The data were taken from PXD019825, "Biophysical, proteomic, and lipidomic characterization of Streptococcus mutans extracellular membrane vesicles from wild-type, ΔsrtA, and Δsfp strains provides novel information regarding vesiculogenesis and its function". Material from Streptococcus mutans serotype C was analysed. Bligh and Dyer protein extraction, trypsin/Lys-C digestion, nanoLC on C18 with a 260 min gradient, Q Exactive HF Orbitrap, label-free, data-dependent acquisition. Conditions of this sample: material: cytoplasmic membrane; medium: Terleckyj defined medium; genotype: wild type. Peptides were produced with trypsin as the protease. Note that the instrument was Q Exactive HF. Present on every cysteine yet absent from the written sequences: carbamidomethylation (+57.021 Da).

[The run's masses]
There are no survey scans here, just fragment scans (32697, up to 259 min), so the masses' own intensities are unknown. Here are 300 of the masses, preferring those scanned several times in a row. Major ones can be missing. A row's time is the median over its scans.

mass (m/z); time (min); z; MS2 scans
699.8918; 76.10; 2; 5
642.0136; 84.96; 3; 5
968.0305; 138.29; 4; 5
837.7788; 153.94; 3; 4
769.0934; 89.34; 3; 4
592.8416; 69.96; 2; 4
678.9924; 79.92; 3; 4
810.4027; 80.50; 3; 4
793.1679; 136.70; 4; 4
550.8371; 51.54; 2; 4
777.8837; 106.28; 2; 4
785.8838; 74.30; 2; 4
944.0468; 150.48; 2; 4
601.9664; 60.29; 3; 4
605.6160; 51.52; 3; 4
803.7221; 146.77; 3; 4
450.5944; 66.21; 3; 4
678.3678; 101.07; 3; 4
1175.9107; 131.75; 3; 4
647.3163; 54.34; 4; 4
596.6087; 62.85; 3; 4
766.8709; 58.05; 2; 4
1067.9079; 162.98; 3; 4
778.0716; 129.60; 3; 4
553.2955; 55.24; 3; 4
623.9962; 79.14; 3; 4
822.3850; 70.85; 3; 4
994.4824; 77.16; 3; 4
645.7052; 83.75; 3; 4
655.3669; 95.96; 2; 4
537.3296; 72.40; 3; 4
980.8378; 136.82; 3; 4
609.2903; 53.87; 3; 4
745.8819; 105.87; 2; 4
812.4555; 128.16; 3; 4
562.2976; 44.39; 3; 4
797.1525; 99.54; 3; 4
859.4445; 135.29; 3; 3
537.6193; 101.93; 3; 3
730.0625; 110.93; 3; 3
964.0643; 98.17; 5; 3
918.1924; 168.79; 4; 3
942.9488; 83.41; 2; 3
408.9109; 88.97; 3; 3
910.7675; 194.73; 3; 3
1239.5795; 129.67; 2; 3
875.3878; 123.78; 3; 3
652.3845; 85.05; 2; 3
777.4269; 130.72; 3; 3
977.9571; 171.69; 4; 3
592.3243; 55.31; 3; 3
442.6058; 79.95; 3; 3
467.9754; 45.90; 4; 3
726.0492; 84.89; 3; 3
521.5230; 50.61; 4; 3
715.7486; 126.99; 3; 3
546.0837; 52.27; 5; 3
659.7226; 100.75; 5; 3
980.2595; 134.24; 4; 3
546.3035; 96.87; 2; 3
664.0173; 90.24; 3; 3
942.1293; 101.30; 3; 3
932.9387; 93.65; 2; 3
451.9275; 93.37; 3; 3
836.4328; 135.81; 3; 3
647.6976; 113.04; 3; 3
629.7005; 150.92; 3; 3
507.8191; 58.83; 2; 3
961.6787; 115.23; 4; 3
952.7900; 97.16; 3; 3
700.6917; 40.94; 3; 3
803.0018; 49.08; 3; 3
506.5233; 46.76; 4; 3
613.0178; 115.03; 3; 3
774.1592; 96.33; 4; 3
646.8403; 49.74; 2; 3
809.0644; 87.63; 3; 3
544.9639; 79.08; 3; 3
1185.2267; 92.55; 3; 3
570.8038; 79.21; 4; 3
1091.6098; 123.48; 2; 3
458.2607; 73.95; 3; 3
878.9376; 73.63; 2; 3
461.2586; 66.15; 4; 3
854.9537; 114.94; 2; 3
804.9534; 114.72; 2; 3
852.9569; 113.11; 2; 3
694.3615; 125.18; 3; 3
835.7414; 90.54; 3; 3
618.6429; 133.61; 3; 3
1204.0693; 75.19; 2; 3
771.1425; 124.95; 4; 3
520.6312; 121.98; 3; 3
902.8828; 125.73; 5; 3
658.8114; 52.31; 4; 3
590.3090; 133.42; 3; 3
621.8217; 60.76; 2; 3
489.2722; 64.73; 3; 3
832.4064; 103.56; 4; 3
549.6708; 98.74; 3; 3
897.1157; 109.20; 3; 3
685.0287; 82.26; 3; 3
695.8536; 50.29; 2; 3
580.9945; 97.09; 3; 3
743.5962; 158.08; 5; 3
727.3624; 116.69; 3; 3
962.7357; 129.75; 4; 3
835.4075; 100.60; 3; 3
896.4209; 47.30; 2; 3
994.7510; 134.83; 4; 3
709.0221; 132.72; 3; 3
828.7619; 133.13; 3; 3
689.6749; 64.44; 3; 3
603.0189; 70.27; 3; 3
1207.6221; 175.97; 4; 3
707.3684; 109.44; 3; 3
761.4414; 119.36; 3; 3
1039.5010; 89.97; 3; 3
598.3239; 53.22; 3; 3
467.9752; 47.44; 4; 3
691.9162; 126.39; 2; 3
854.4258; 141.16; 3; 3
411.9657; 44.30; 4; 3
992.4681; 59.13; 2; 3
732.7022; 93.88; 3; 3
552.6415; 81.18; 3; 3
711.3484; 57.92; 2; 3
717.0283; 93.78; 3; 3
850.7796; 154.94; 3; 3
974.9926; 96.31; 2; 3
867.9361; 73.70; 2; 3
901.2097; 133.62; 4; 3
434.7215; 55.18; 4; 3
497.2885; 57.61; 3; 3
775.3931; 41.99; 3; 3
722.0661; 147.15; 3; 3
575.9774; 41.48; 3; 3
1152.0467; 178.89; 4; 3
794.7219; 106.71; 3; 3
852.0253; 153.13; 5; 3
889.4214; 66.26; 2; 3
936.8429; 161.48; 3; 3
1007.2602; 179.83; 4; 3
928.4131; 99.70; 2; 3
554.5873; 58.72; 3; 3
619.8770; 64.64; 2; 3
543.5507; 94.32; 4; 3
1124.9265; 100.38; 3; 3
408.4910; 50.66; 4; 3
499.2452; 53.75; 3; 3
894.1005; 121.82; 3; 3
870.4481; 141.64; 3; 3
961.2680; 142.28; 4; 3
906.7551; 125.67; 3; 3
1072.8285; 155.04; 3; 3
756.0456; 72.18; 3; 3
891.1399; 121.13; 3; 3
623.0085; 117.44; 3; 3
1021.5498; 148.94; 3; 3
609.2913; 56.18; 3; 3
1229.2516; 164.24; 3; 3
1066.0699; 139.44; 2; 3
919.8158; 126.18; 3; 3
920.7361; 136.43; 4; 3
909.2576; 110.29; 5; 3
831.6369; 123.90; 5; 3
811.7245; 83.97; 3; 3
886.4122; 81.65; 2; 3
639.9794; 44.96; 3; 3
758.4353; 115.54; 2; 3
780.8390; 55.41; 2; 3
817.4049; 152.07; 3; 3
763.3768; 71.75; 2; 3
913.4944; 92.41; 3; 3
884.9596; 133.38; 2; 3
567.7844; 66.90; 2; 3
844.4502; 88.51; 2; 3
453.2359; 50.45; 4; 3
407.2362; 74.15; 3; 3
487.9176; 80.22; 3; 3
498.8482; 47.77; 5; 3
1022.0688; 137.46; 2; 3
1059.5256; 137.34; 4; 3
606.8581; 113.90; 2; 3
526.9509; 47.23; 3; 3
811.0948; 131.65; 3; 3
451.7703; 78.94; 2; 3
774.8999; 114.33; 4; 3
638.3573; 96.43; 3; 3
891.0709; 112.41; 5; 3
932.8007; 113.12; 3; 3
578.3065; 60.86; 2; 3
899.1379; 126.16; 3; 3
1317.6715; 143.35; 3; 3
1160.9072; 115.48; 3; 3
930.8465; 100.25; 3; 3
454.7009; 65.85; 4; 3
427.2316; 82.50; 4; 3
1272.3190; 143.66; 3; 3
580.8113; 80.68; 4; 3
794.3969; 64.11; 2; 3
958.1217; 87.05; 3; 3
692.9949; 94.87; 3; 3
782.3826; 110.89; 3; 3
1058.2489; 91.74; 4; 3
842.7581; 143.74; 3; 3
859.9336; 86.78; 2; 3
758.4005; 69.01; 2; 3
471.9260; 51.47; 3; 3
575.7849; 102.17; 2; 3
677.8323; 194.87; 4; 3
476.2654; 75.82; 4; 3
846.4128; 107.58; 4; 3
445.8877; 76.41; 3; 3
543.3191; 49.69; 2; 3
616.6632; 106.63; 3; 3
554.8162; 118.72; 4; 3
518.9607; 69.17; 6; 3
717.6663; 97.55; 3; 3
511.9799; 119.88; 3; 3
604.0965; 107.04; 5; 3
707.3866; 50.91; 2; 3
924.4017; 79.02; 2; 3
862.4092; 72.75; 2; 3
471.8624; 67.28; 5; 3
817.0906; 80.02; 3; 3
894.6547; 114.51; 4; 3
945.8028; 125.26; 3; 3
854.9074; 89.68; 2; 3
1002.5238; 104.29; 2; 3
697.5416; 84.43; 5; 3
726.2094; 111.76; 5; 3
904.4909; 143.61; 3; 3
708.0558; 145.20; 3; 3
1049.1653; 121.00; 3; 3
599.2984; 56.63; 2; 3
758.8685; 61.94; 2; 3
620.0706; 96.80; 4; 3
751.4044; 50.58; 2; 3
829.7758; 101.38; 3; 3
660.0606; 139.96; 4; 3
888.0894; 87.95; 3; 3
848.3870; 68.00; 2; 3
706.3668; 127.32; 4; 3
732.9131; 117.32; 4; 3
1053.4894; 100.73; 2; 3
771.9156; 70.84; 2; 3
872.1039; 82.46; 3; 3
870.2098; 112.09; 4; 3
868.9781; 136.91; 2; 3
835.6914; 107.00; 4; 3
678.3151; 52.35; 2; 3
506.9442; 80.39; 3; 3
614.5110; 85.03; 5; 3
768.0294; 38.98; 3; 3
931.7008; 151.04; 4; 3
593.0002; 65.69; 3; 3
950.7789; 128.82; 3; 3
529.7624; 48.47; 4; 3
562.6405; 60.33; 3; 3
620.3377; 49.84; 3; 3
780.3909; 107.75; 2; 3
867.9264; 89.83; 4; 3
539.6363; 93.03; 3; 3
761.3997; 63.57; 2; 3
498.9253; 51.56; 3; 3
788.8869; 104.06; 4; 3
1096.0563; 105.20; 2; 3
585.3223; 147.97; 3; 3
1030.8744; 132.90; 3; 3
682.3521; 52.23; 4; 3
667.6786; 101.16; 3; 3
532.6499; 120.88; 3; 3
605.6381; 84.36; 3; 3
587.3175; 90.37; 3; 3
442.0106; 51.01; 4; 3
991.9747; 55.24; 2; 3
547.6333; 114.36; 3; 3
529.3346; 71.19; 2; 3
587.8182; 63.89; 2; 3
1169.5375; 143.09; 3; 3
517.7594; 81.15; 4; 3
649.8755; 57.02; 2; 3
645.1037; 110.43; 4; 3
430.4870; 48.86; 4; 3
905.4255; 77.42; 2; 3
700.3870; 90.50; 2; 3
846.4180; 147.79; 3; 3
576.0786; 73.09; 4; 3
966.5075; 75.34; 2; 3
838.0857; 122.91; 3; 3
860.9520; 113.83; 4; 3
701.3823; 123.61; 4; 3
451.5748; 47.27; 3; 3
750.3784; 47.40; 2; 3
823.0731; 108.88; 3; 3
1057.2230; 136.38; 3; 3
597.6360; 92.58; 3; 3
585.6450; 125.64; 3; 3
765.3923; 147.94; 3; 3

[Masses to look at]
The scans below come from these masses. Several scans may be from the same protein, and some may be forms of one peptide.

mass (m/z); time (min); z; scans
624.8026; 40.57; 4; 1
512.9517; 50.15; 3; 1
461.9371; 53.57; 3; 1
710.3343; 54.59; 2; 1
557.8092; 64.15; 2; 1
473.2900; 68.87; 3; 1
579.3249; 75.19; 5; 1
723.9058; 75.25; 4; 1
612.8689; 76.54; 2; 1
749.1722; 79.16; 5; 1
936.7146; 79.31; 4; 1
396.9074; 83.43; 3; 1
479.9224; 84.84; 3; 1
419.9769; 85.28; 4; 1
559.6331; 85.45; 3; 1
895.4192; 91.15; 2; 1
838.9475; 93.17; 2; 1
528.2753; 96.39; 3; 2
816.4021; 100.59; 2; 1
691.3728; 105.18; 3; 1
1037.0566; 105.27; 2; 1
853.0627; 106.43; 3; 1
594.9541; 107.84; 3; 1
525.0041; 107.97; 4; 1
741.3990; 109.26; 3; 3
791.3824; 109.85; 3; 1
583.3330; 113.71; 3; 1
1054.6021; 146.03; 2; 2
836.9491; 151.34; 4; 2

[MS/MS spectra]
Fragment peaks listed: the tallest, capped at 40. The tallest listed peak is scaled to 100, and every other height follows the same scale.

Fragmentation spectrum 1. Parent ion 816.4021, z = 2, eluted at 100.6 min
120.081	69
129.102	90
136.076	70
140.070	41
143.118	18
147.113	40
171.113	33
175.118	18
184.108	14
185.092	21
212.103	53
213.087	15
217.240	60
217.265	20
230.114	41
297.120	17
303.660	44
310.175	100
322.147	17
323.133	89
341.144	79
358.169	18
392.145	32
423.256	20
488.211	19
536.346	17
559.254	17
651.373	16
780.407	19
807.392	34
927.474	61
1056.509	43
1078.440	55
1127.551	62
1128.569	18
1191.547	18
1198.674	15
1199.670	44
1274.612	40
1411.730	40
Assignment: QTQFAEFEDLIYK (firm)
Protein: Oligopeptidase (pepB, Q8DV61)
Fragment annotation:
120.081: F immonium
129.102: y1-H2O
136.076: Y immonium
147.113: y1
212.103: b2-H2O
213.087: b2-NH3
230.114: b2
310.175: y2
341.144: b3-NH3
358.169: b3
392.145: int. FED
423.256: y3
488.211: b4-NH3
536.346: y4
559.254: b5-NH3
651.373: y5
780.407: y6
807.392: precursor-H2O++
927.474: y7
1056.509: y8
1078.440: b9-H2O
1127.551: y9
1191.547: b10-H2O
1274.612: y10

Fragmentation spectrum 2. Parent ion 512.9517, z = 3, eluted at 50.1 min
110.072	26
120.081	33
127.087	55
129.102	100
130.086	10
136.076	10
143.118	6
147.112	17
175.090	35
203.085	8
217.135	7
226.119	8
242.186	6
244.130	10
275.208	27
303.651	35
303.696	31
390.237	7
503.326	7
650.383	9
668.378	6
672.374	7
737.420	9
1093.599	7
Assignment: AMIKEVQSFIDKK (firm)
Protein: Siderophore ABC transporter substrate-binding protein (IGS65_003235, A0AAX1K482)
Fragment annotation:
120.081: F immonium
129.102: y1-H2O
130.086: y1-NH3
147.112: y1
175.090: a2
203.085: b2
275.208: y2
390.237: y3
503.326: y4
650.383: y5
672.374: b6
737.420: y6
1093.599: y9

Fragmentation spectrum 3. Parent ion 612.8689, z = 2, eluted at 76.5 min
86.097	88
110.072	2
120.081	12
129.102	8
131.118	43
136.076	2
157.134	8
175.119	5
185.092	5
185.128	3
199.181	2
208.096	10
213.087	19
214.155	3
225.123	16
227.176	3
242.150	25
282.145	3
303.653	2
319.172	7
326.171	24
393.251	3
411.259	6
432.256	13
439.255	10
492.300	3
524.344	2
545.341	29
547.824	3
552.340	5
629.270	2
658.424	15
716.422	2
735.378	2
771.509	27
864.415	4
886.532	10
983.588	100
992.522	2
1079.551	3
Assignment: LQPDLIIISGR (firm)
Protein: a variant or close relative of Siderophore ABC transporter substrate-binding protein (IGS65_003235, A0AAX1K482)
Fragment annotation:
86.097: L/I immonium
175.119: y1
185.092: int. PD-CO
199.181: int. LI-CO
213.087: int. PD
214.155: a2
225.123: b2-NH3
227.176: int. LI
242.150: b2
319.172: y3
326.171: int. PDL
432.256: y4
439.255: int. PDLI
492.300: y9++
545.341: y5
552.340: int. PDLII
658.424: y6
771.509: y7
886.532: y8
983.588: y9

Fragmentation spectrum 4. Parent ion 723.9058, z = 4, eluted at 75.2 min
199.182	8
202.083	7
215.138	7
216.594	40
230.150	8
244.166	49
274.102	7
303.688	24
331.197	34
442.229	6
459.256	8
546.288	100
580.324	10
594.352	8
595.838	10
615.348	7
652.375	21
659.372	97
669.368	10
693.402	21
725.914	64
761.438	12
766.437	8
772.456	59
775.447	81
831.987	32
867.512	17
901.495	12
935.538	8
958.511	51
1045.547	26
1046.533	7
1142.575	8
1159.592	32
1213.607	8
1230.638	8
Assignment: TKVNHLKNPSALFVIANSGELLSQSPK (firm)
Protein: Siderophore ABC transporter substrate-binding protein (IGS65_003235, A0AAX1K482)
Fragment annotation:
202.083: int. NS
230.150: b2
244.166: y2
274.102: int. SGE
331.197: y3
442.229: y4-NH3
459.256: y4
546.288: y5
580.324: b5
595.838: b11++
615.348: int. PSALFV
652.375: b12++
659.372: y6
693.402: b6
725.914: b13++
766.437: b14-H2O++
772.456: y7
775.447: b14++
831.987: b15++
867.512: b16++
901.495: y8
935.538: b8
958.511: y9
1045.547: y10
1142.575: y11-NH3
1159.592: y11
1213.607: y12-NH3
1230.638: y12

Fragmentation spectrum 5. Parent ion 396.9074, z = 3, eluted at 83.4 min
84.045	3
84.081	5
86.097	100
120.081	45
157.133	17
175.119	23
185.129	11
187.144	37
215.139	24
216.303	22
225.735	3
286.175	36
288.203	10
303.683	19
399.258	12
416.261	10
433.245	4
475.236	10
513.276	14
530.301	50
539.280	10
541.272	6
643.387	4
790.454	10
Assignment: TIAIFINQLR (firm)
Protein: Protein RecA (recA, P27624)
Fragment annotation:
84.045: Q-NH3 immonium
86.097: L/I immonium
120.081: F immonium
157.133: int. IA-CO
175.119: y1
185.129: int. IA
187.144: a2
215.139: b2
286.175: b3
288.203: y2
399.258: b4
416.261: y3
513.276: y4-NH3
530.301: y4
643.387: y5
790.454: y6

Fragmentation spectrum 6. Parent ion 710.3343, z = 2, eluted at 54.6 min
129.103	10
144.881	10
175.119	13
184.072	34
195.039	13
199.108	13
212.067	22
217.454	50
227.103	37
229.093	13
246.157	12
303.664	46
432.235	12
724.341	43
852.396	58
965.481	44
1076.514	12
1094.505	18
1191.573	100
Assignment: NNPEIQYEWAR (firm)
Protein: Oligopeptidase (pepB, Q8DV61)
Fragment annotation:
175.119: y1
199.108: int. PE-CO
212.067: b2-NH3
227.103: int. PE
229.093: b2
246.157: y2
432.235: y3
724.341: y5
852.396: y6
965.481: y7
1076.514: y8-H2O
1191.573: y9

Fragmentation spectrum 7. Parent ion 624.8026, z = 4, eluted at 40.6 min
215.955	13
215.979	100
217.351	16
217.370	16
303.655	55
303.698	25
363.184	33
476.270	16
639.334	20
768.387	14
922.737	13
Assignment: AVNEGDKVSTHGSPVSYEYISEK (tentative)
Protein: Siderophore ABC transporter substrate-binding protein (IGS65_003235, A0AAX1K482), if the peptide is right
Fragment annotation:
363.184: y3
476.270: y4
639.334: y5
768.387: y6

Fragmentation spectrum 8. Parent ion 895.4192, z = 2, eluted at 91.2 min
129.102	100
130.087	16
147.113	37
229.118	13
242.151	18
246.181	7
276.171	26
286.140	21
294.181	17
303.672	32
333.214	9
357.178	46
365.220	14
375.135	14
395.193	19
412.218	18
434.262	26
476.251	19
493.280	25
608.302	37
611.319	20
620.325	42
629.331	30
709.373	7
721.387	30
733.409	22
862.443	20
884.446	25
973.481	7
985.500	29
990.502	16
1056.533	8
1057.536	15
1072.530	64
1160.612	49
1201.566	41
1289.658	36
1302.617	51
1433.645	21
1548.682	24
Assignment: AGLDMTESTYIDQAFK (tentative) or AGLDMTESTYLDQAFK (tentative)
Protein: Oligopeptidase (pepB, Q8DV61)
Fragment annotation (top candidate):
129.102: y1-H2O
130.087: y1-NH3
147.113: y1
229.118: int. LD
242.151: b3
276.171: y2-H2O
286.140: int. GLD
294.181: y2
357.178: b4
365.220: y3
476.251: y4-NH3
493.280: y4
608.302: y5
721.387: y6
884.446: y7
985.500: y8
1072.530: y9
1201.566: y10
1302.617: y11
1433.645: y12
1548.682: y13

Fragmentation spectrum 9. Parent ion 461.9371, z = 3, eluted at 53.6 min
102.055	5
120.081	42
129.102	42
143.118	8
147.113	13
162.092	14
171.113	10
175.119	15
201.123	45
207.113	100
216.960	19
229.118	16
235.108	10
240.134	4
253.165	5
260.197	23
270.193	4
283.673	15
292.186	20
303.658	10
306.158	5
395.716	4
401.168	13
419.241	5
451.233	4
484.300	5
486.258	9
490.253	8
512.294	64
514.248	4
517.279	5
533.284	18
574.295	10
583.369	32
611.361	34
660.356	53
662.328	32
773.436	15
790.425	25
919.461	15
Assignment: LRQNVLGLDDLK (firm)
Protein: Oligopeptidase (pepB, Q8DV61)
Fragment annotation:
129.102: y1-H2O
147.113: y1
253.165: b2-NH3
260.197: y2
270.193: b2
401.168: int. GLDD
484.300: a4
490.253: y4
512.294: b4
583.369: a5
611.361: b5
660.356: y6
773.436: y7
Looks chimeric with: SFDLEKENLMR, charge 3, m/z 461.23; its peaks: y1 175.119, b2 235.108, y2 306.158, y3 419.241, y4 533.284, y5 662.328, y6 790.425

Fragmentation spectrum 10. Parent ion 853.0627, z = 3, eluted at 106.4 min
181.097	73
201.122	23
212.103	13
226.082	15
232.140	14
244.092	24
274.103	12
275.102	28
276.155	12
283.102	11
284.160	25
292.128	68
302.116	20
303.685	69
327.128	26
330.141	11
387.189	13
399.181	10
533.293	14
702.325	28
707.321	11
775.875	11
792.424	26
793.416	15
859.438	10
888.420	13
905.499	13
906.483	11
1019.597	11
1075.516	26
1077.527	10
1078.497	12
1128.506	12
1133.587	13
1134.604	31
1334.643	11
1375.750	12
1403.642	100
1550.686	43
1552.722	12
Assignment: YQWDLTSIFPNDQTWEKEEK (good)
Protein: Oligopeptidase (pepB, Q8DV61)
Fragment annotation:
275.102: b2-NH3
276.155: y2
292.128: b2
327.128: int. PND
387.189: y3-H2O
533.293: y4
702.325: y11++
1077.527: y8
1403.642: y11

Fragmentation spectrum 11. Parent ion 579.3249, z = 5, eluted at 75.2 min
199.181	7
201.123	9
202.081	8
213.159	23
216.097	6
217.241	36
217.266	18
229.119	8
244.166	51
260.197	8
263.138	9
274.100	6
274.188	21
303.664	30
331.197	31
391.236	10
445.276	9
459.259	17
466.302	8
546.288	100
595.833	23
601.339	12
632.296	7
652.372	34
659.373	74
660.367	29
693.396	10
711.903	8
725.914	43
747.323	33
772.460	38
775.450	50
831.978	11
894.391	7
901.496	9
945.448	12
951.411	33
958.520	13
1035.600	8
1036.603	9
Same neutral mass as scan 4, at another charge and at about the same time. The peaks in common include that scan's y2, y3, y4, y5, y6, y7, y8 and y9.
Assignment: TKVNHLKNPSALFVIANSGELLSQSPK (firm)
Protein: Siderophore ABC transporter substrate-binding protein (IGS65_003235, A0AAX1K482)
Fragment annotation:
201.123: int. LS
202.081: int. NS
213.159: int. VI
216.097: int. SQ
244.166: y2
331.197: y3
459.259: y4
546.288: y5
595.833: b11++
652.372: b12++
659.373: y6
693.396: b6
725.914: b13++
772.460: y7
775.450: b14++
831.978: b15++
901.496: y8
958.520: y9

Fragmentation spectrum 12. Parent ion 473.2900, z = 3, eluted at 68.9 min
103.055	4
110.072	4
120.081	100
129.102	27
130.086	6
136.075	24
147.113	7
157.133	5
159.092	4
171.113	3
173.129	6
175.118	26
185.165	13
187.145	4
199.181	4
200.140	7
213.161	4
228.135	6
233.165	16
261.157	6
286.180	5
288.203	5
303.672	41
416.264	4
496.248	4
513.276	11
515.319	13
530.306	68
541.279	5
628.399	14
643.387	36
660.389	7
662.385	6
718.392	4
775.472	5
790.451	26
Relative to scan 5, this peptide measures about 229.15 Da heavier. Recurring here: that scan's y1, y2, y3, y4, y5 and y6. Moved by the same mass: scan 5's b3 to 515.319 (b5 here), b4 to 628.399 (b6 here).
Assignment: TKTIAIFINQLR (firm)
Protein: Protein RecA (recA, P27624)
Fragment annotation:
120.081: F immonium
175.118: y1
200.140: int. IN-CO
228.135: int. IN
233.165: int. IF-CO
261.157: int. IF
288.203: y2
416.264: y3
513.276: y4-NH3
515.319: b5
530.306: y4
628.399: b6
643.387: y5
775.472: b7
790.451: y6

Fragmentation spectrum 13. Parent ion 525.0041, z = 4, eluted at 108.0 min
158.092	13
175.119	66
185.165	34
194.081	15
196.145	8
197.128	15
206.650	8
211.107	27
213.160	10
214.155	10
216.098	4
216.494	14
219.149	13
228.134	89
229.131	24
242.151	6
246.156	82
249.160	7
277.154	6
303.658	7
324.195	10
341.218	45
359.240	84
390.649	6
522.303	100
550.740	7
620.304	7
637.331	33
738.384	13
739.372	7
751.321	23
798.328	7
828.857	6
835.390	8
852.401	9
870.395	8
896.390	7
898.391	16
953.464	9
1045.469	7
Assignment: VQYGLIEEDNTEEKQSSK (speculative)
Protein: Protein RecA (recA, P27624), if the peptide is right
Fragment annotation:
211.107: b2-NH3
228.134: b2

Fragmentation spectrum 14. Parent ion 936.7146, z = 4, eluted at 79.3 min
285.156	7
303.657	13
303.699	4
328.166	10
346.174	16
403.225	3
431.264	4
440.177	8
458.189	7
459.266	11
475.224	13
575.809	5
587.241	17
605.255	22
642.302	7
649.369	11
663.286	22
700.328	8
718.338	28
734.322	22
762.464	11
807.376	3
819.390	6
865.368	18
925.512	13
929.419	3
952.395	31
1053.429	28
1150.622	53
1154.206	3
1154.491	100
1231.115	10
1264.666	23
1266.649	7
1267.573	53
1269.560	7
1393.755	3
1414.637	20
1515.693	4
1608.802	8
Assignment: AVNEGDKVSTHGSPVSYEYISEKNPQYLFVLDR at M+2 (tentative) or AVNEGDKVSTHGSPVSYEYISEKN(deam)PQYLFVLDR at M+1 (speculative)
Protein: Siderophore ABC transporter substrate-binding protein (IGS65_003235, A0AAX1K482)
Fragment annotation (top candidate):
285.156: b3
403.225: y3
575.809: y9++
649.369: y5
762.464: y6
925.512: y7
929.419: b18++
1150.622: y9
1264.666: y10

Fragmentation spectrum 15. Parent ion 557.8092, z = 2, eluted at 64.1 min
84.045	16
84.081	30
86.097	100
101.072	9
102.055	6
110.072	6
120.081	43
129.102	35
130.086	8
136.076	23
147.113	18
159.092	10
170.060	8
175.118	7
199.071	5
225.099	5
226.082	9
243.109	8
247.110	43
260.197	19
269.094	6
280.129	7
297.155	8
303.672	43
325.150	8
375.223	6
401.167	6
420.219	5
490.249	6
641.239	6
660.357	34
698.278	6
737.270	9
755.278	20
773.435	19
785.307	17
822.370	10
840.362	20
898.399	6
Compared with scan 9, this peptide measures about 269.19 Da lighter. Recurring here: that scan's y1, y2, y4, y6 and y7. Shifted by that mass: that scan's b4 to 243.109 (b2 here).
Assignment: QNVLGLDDLK (firm)
Protein: Oligopeptidase (pepB, Q8DV61)
Fragment annotation:
84.045: Q-NH3 immonium
84.081: K-NH3 immonium
86.097: L/I immonium
101.072: a1
129.102: y1-H2O
130.086: y1-NH3
147.113: y1
225.099: b2-H2O
226.082: b2-NH3
243.109: b2
260.197: y2
325.150: b3-NH3
375.223: y3
401.167: int. GLDD
490.249: y4
660.357: y6
773.435: y7

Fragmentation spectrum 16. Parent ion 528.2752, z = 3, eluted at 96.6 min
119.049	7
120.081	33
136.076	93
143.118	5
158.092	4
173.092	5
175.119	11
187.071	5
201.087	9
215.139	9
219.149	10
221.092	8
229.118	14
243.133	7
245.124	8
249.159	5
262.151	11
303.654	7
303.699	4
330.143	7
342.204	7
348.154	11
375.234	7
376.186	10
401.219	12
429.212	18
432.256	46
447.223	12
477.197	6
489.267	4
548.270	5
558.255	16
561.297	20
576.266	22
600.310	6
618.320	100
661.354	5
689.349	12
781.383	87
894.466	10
Assignment: EAFVEIIYGEGISR (firm)
Protein: Protein RecA (recA, P27624)
Fragment annotation:
120.081: F immonium
136.076: Y immonium
158.092: y1-NH3
173.092: a2
175.119: y1
187.071: int. GE
201.087: b2
215.139: int. EI-CO
221.092: int. YG
229.118: int. VE
243.133: int. EI
245.124: y2-NH3
262.151: y2
330.143: b3-H2O
342.204: int. VEI
348.154: b3
375.234: y3
376.186: int. FVE
429.212: b4-H2O
432.256: y4
447.223: b4
489.267: int. FVEI
548.270: a5
558.255: b5-H2O
561.297: y5
576.266: b5
600.310: y6-H2O
618.320: y6
661.354: a6
689.349: b6
781.383: y7
894.466: y8

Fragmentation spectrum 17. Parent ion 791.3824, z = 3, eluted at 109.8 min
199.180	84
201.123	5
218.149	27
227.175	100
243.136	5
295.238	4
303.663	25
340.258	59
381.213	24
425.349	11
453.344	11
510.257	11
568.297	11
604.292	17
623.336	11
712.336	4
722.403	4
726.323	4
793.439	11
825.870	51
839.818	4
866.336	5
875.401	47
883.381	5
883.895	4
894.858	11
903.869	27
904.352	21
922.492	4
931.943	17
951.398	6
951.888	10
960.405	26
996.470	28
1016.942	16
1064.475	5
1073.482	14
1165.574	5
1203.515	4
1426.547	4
Assignment: LLILEELCKSDYPSEEDYR (tentative)
Protein: Uncharacterized protein (SMU_1764c, Q8DSL6), if the peptide is right
Fragment annotation:
199.180: a2
227.175: b2
243.136: int. LE
340.258: b3
425.349: a4
453.344: b4
951.398: y15-H2O++
951.888: y15-NH3++
960.405: y15++
1016.942: y16++
1064.475: y17-H2O++
1073.482: y17++

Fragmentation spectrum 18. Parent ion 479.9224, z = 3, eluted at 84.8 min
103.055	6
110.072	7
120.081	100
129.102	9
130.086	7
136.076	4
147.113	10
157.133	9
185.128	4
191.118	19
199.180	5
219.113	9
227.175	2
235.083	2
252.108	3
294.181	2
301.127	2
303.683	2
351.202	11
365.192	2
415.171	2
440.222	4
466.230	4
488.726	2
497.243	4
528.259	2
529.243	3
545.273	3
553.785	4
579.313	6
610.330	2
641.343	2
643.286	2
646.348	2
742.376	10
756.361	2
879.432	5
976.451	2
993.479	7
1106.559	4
Assignment: FAILNHYLDGFK (firm)
Protein: Oligopeptidase (pepB, Q8DV61)
Fragment annotation:
110.072: H immonium
120.081: F immonium
129.102: y1-H2O
130.086: y1-NH3
136.076: Y immonium
147.113: y1
157.133: int. AI-CO
185.128: int. AI
191.118: a2
199.180: int. IL-CO
219.113: b2
227.175: int. IL
252.108: int. NH
294.181: y2
301.127: int. HY
351.202: y3
365.192: int. LNH
415.171: int. NHY
440.222: y7++
466.230: y4
488.726: y8-NH3++
497.243: y8++
528.259: int. LNHY
529.243: int. HYLD
545.273: y9-NH3++
553.785: y9++
579.313: y5
610.330: y10++
742.376: y6
879.432: y7
976.451: y8-NH3
993.479: y8
1106.559: y9

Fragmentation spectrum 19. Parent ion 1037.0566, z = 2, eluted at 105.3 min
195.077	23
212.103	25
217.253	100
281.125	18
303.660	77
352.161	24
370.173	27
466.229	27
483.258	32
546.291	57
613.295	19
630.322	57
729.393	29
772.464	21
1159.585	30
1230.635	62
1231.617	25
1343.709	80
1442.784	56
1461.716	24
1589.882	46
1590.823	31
Assignment: NPSALFVIANSGELLSQSPK at M+1 (good)
Protein: Siderophore ABC transporter substrate-binding protein (IGS65_003235, A0AAX1K482)
Fragment annotation:
195.077: b2-NH3
212.103: b2
281.125: b3-H2O
352.161: b4-H2O
370.173: b4
466.229: b5-NH3
483.258: b5
546.291: y5
613.295: b6-NH3
630.322: b6
729.393: b7
772.464: y7
1159.585: y11
1230.635: y12
1343.709: y13
1442.784: y14
1589.882: y15

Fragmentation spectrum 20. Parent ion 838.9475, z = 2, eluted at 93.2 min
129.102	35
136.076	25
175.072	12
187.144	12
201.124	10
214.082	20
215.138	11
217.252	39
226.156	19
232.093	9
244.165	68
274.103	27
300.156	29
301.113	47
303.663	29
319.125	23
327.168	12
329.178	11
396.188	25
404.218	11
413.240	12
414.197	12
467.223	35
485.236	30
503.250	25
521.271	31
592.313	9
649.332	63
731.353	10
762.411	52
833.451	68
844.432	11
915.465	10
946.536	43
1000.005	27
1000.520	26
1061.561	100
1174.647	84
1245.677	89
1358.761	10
Assignment: SSGSLALDIALGAGGYPK (firm)
Protein: Protein RecA (recA, P27624)
Fragment annotation:
129.102: y1-H2O
136.076: Y immonium
175.072: b2
201.124: int. SL
214.082: b3-H2O
226.156: y2-H2O
232.093: b3
244.165: y2
300.156: int. ALD
301.113: b4-H2O
319.125: b4
413.240: int. LALD
414.197: b5-H2O
485.236: b6-H2O
503.250: b6
521.271: y5
592.313: y6
649.332: y7
731.353: b8
762.411: y8
833.451: y9
844.432: b9
915.465: b10
946.536: y10
1061.561: y11
1174.647: y12
1245.677: y13
1358.761: y14

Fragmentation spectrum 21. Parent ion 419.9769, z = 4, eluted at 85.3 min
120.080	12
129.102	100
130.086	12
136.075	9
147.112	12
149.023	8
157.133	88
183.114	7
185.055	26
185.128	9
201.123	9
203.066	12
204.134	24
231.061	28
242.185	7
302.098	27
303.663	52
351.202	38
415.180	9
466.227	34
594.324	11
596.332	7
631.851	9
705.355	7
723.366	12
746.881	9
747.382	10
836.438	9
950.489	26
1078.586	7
Assignment: ALDDALKNIEKDFGK (firm)
Protein: Protein RecA (recA, P27624)
Fragment annotation:
120.080: F immonium
129.102: y1-H2O
130.086: y1-NH3
147.112: y1
157.133: a2
185.128: b2
203.066: int. DD-CO
204.134: y2
231.061: int. DD
242.185: int. LK
302.098: int. DDA
351.202: y3
415.180: b4
466.227: y4
594.324: y5
596.332: y10++
631.851: y11++
705.355: y6-H2O
723.366: y6
746.881: y13++
747.382: y13++ M+1
950.489: y8
1078.586: y9

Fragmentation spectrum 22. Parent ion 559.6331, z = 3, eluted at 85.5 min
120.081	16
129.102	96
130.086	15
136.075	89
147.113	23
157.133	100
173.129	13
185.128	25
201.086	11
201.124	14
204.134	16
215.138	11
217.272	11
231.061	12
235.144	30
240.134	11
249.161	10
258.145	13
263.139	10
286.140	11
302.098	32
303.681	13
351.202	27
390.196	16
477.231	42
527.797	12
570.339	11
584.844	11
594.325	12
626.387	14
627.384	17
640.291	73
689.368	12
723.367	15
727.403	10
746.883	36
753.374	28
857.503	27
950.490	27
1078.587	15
The same neutral mass as scan 21, in a different charge state and at about the same time. Shared peaks include scan 21's y1, y2, y3, y5, y6, y8, y9 and y13++.
Assignment: ALDDALKNIEKDFGK (firm)
Protein: Protein RecA (recA, P27624)
Fragment annotation:
120.081: F immonium
129.102: y1-H2O
130.086: y1-NH3
147.113: y1
157.133: a2
185.128: b2
204.134: y2
302.098: int. DDA
351.202: y3
594.325: y5
689.368: y12++
723.367: y6
727.403: b7
746.883: y13++
950.490: y8
1078.587: y9
Looks chimeric with: KVGDLIQKGDLLAEIYSNEK, charge 4, m/z 559.06; its peaks: y3 390.196, y4 477.231, b6 626.387, y5 640.291, y6 753.374

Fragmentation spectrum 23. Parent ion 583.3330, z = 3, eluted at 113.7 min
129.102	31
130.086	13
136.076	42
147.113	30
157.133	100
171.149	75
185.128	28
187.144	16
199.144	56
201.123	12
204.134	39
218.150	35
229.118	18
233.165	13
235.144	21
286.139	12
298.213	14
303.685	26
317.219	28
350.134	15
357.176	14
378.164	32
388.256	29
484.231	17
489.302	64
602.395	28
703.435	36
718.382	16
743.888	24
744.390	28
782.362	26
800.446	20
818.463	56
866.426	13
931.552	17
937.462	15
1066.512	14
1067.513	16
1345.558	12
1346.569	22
Assignment: VVVYDLGALDTITALGK (firm)
Protein: Siderophore ABC transporter substrate-binding protein (IGS65_003235, A0AAX1K482)
Fragment annotation:
129.102: y1-H2O
130.086: y1-NH3
136.076: Y immonium
147.113: y1
157.133: int. AL-CO
171.149: a2
185.128: int. AL
199.144: b2
201.123: int. DL-CO
204.134: y2
229.118: int. DL
286.139: int. DLG
298.213: b3
317.219: y3
357.176: int. DLGA
378.164: int. VYD
388.256: y4
489.302: y5
602.395: y6
703.435: y7
800.446: y8-H2O
818.463: y8
931.552: y9

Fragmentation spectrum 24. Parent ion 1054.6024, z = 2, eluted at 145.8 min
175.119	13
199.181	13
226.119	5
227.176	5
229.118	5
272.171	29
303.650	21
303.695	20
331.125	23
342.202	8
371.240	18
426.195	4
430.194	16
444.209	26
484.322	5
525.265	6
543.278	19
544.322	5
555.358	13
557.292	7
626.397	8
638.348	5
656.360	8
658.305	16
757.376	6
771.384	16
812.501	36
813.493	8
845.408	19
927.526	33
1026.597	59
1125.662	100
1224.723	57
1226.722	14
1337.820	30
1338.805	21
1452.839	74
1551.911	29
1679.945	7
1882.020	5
Assignment: LIDSGAVDLVVVDSVAALVPR (firm)
Protein: Protein RecA (recA, P27624)
Fragment annotation:
175.119: y1
199.181: a2
227.176: b2
229.118: int. ID
272.171: y2
331.125: int. DSGA
342.202: b3
371.240: y3
484.322: y4
555.358: y5
557.292: b6
626.397: y6
638.348: b7-H2O
656.360: b7
771.384: b8
812.501: y8
927.526: y9
1026.597: y10
1125.662: y11
1224.723: y12
1337.820: y13
1452.839: y14
1551.911: y15
1679.945: y17
1882.020: y19

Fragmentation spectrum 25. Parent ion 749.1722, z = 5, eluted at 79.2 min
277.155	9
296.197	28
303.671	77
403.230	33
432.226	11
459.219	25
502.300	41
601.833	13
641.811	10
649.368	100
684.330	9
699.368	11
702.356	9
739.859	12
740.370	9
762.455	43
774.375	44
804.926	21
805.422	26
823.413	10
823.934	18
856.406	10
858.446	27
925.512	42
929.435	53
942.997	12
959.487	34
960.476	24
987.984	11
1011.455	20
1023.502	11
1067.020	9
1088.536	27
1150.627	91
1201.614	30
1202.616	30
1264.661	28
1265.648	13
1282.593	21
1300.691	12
Assignment: AVNEGDKVSTHGSPVSYEYISEKNPQYLFVLDR (good)
Protein: Siderophore ABC transporter substrate-binding protein (IGS65_003235, A0AAX1K482)
Fragment annotation:
277.155: int. YI
403.230: y3
459.219: int. SEKN
502.300: y4
641.811: b13++
649.368: y5
739.859: b15++
762.455: y6
774.375: b16-H2O++
804.926: y13++
805.422: y13++ M+1
856.406: b17-NH3++
925.512: y7
929.435: b18++
942.997: y15++
1150.627: y9
1264.661: y10
1265.648: y21-NH3++
1282.593: b13

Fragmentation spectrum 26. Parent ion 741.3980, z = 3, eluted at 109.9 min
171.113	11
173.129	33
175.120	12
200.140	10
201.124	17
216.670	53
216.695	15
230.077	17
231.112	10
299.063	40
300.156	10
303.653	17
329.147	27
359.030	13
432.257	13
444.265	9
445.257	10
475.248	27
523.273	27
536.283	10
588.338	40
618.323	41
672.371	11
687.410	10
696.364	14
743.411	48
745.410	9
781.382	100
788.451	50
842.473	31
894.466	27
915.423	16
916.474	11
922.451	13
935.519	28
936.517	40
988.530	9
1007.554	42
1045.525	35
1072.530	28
Compared with scan 16, this peptide measures about 639.37 Da heavier. Shared peaks include scan 16's y1, y4, y6, y7 and y8.
Assignment: VAPPFKEAFVEIIYGEGISR (good)
Protein: Protein RecA (recA, P27624)
Fragment annotation:
171.113: b2
175.120: y1
300.156: int. EGI
432.257: y4
618.323: y6
781.382: y7
894.466: y8
1007.554: y9
Looks chimeric with: KMLADLAVNDAAAFTVLADAAK, charge 3, m/z 740.40; its peaks: b4 444.265, y6 588.338, b7 743.411, y8 788.451, y9 935.519

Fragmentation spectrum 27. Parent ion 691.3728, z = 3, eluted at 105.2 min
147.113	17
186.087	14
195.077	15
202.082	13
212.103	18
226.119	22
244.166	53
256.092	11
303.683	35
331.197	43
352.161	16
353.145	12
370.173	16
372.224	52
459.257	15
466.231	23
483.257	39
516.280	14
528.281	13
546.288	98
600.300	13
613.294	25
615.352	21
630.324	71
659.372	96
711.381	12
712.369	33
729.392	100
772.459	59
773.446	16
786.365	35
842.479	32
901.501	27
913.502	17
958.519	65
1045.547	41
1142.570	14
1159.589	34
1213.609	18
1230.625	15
Against scan 11, this peptide measures about 820.49 Da lighter. Shared peaks include that scan's y2, y3, y4, y5, y6, y7, y8 and y9.
Assignment: NPSALFVIANSGELLSQSPK (firm)
Protein: Siderophore ABC transporter substrate-binding protein (IGS65_003235, A0AAX1K482)
Fragment annotation:
147.113: y1
186.087: int. AN
195.077: b2-NH3
202.082: int. NS
212.103: b2
244.166: y2
331.197: y3
352.161: b4-H2O
353.145: b4-NH3
370.173: b4
459.257: y4
466.231: b5-NH3
483.257: b5
516.280: int. PSALF
528.281: y5-H2O
546.288: y5
613.294: b6-NH3
615.352: int. PSALFV
630.324: b6
659.372: y6
711.381: b7-H2O
712.369: b7-NH3
729.392: b7
772.459: y7
842.479: b8
901.501: y8
913.502: b9
958.519: y9
1045.547: y10
1142.570: y11-NH3
1159.589: y11
1213.609: y12-NH3
1230.625: y12

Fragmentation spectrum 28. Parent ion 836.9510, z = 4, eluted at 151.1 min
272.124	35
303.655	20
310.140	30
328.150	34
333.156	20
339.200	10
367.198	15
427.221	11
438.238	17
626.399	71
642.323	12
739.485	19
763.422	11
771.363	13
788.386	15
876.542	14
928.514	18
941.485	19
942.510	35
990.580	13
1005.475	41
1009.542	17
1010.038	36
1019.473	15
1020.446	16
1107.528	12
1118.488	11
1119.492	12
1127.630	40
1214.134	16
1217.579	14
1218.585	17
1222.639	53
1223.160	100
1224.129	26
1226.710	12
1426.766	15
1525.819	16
Assignment: EAALAANFIPETVYDTLVEAVHNHLPLLQR (good)
Protein: Oligopeptidase (pepB, Q8DV61)
Fragment annotation:
272.124: b3
310.140: int. PET-H2O
328.150: int. PET
333.156: int. ANF
367.198: b4-H2O
438.238: b5-H2O
626.399: y5
739.485: y6
763.422: y13++
771.363: b8-NH3
788.386: b8
876.542: y7
990.580: y8
1009.542: y17++
1010.038: y17++ M+1
1127.630: y9
1214.134: y21-NH3++
1222.639: y21++
1226.710: y10
1426.766: y12

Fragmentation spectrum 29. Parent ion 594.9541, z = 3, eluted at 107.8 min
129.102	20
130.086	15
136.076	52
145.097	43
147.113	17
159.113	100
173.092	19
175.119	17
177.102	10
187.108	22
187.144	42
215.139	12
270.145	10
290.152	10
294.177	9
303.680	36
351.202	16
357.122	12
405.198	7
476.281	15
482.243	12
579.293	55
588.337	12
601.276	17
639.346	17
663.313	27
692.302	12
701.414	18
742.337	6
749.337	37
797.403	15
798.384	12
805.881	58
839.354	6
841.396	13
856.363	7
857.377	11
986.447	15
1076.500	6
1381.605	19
Assignment: VSTHGSPVSYEYISEK (fair)
Protein: Siderophore ABC transporter substrate-binding protein (IGS65_003235, A0AAX1K482), if the peptide is right
Fragment annotation:
130.086: y1-NH3
136.076: Y immonium
147.113: y1
159.113: a2
173.092: y3-H2O++
187.108: b2
270.145: b3-H2O
476.281: y4
482.243: b5
639.346: y5

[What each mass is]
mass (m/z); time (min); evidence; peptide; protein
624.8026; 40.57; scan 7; AVNEGDKVSTHGSPVSYEYISEK (uncertain); Siderophore ABC transporter substrate-binding protein (A0AAX1K482), if the peptide is right
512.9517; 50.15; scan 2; AMIKEVQSFIDKK; Siderophore ABC transporter substrate-binding protein (A0AAX1K482)
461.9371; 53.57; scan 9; LRQNVLGLDDLK; pepB
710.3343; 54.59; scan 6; NNPEIQYEWAR; pepB
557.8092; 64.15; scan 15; QNVLGLDDLK; pepB
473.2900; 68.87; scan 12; TKTIAIFINQLR; recA
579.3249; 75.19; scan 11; TKVNHLKNPSALFVIANSGELLSQSPK; Siderophore ABC transporter substrate-binding protein (A0AAX1K482)
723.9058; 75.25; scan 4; TKVNHLKNPSALFVIANSGELLSQSPK; Siderophore ABC transporter substrate-binding protein (A0AAX1K482)
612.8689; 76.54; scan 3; LQPDLIIISGR; a variant or close relative of Siderophore ABC transporter substrate-binding protein (A0AAX1K482)
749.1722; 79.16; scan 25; AVNEGDKVSTHGSPVSYEYISEKNPQYLFVLDR; Siderophore ABC transporter substrate-binding protein (A0AAX1K482)
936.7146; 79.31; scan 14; AVNEGDKVSTHGSPVSYEYISEKNPQYLFVLDR at M+2 (uncertain); Siderophore ABC transporter substrate-binding protein (A0AAX1K482)
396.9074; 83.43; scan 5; TIAIFINQLR; recA
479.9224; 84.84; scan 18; FAILNHYLDGFK; pepB
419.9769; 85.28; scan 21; ALDDALKNIEKDFGK; recA
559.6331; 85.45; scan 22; ALDDALKNIEKDFGK; recA
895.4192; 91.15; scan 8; AGLDMTESTYIDQAFK (I or L uncertain); pepB
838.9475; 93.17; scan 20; SSGSLALDIALGAGGYPK; recA
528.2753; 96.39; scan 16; EAFVEIIYGEGISR; recA
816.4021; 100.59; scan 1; QTQFAEFEDLIYK; pepB
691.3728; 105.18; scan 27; NPSALFVIANSGELLSQSPK; Siderophore ABC transporter substrate-binding protein (A0AAX1K482)
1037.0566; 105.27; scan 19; NPSALFVIANSGELLSQSPK at M+1; Siderophore ABC transporter substrate-binding protein (A0AAX1K482)
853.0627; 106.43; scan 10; YQWDLTSIFPNDQTWEKEEK; pepB
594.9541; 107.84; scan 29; VSTHGSPVSYEYISEK (uncertain); Siderophore ABC transporter substrate-binding protein (A0AAX1K482), if the peptide is right
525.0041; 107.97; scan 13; VQYGLIEEDNTEEKQSSK (only a guess); recA, if the peptide is right
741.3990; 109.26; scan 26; VAPPFKEAFVEIIYGEGISR; recA
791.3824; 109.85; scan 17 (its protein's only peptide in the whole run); LLILEELCKSDYPSEEDYR (uncertain); Uncharacterized protein (Q8DSL6), if the peptide is right (rests on one peptide)
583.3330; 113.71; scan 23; VVVYDLGALDTITALGK; Siderophore ABC transporter substrate-binding protein (A0AAX1K482)
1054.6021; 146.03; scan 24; LIDSGAVDLVVVDSVAALVPR; recA
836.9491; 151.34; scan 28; EAALAANFIPETVYDTLVEAVHNHLPLLQR; pepB

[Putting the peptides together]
- Scans 1, 6, 8, 9, 10, 15, 18 and 28: 8 peptides of Oligopeptidase (pepB, Q8DV61). These scans cover residues 12-31, 254-283, 287-298, 439-450, 456-468, 499-509 and 566-581 of its 599 residues.
- Scans 2, 3, 4, 11, 14, 19, 23, 25 and 27: 6 peptides of Siderophore ABC transporter substrate-binding protein (IGS65_003235, A0AAX1K482) or of its close relatives. Scans 7 and 29 may belong here too.
- Scans 5, 12, 16, 20, 21, 22, 24 and 26: 7 peptides of Protein RecA (recA, P27624). These scans cover residues 22-36, 54-71, 145-165, 198-209 and 268-287 of its 383 residues. Scan 13 may belong here too.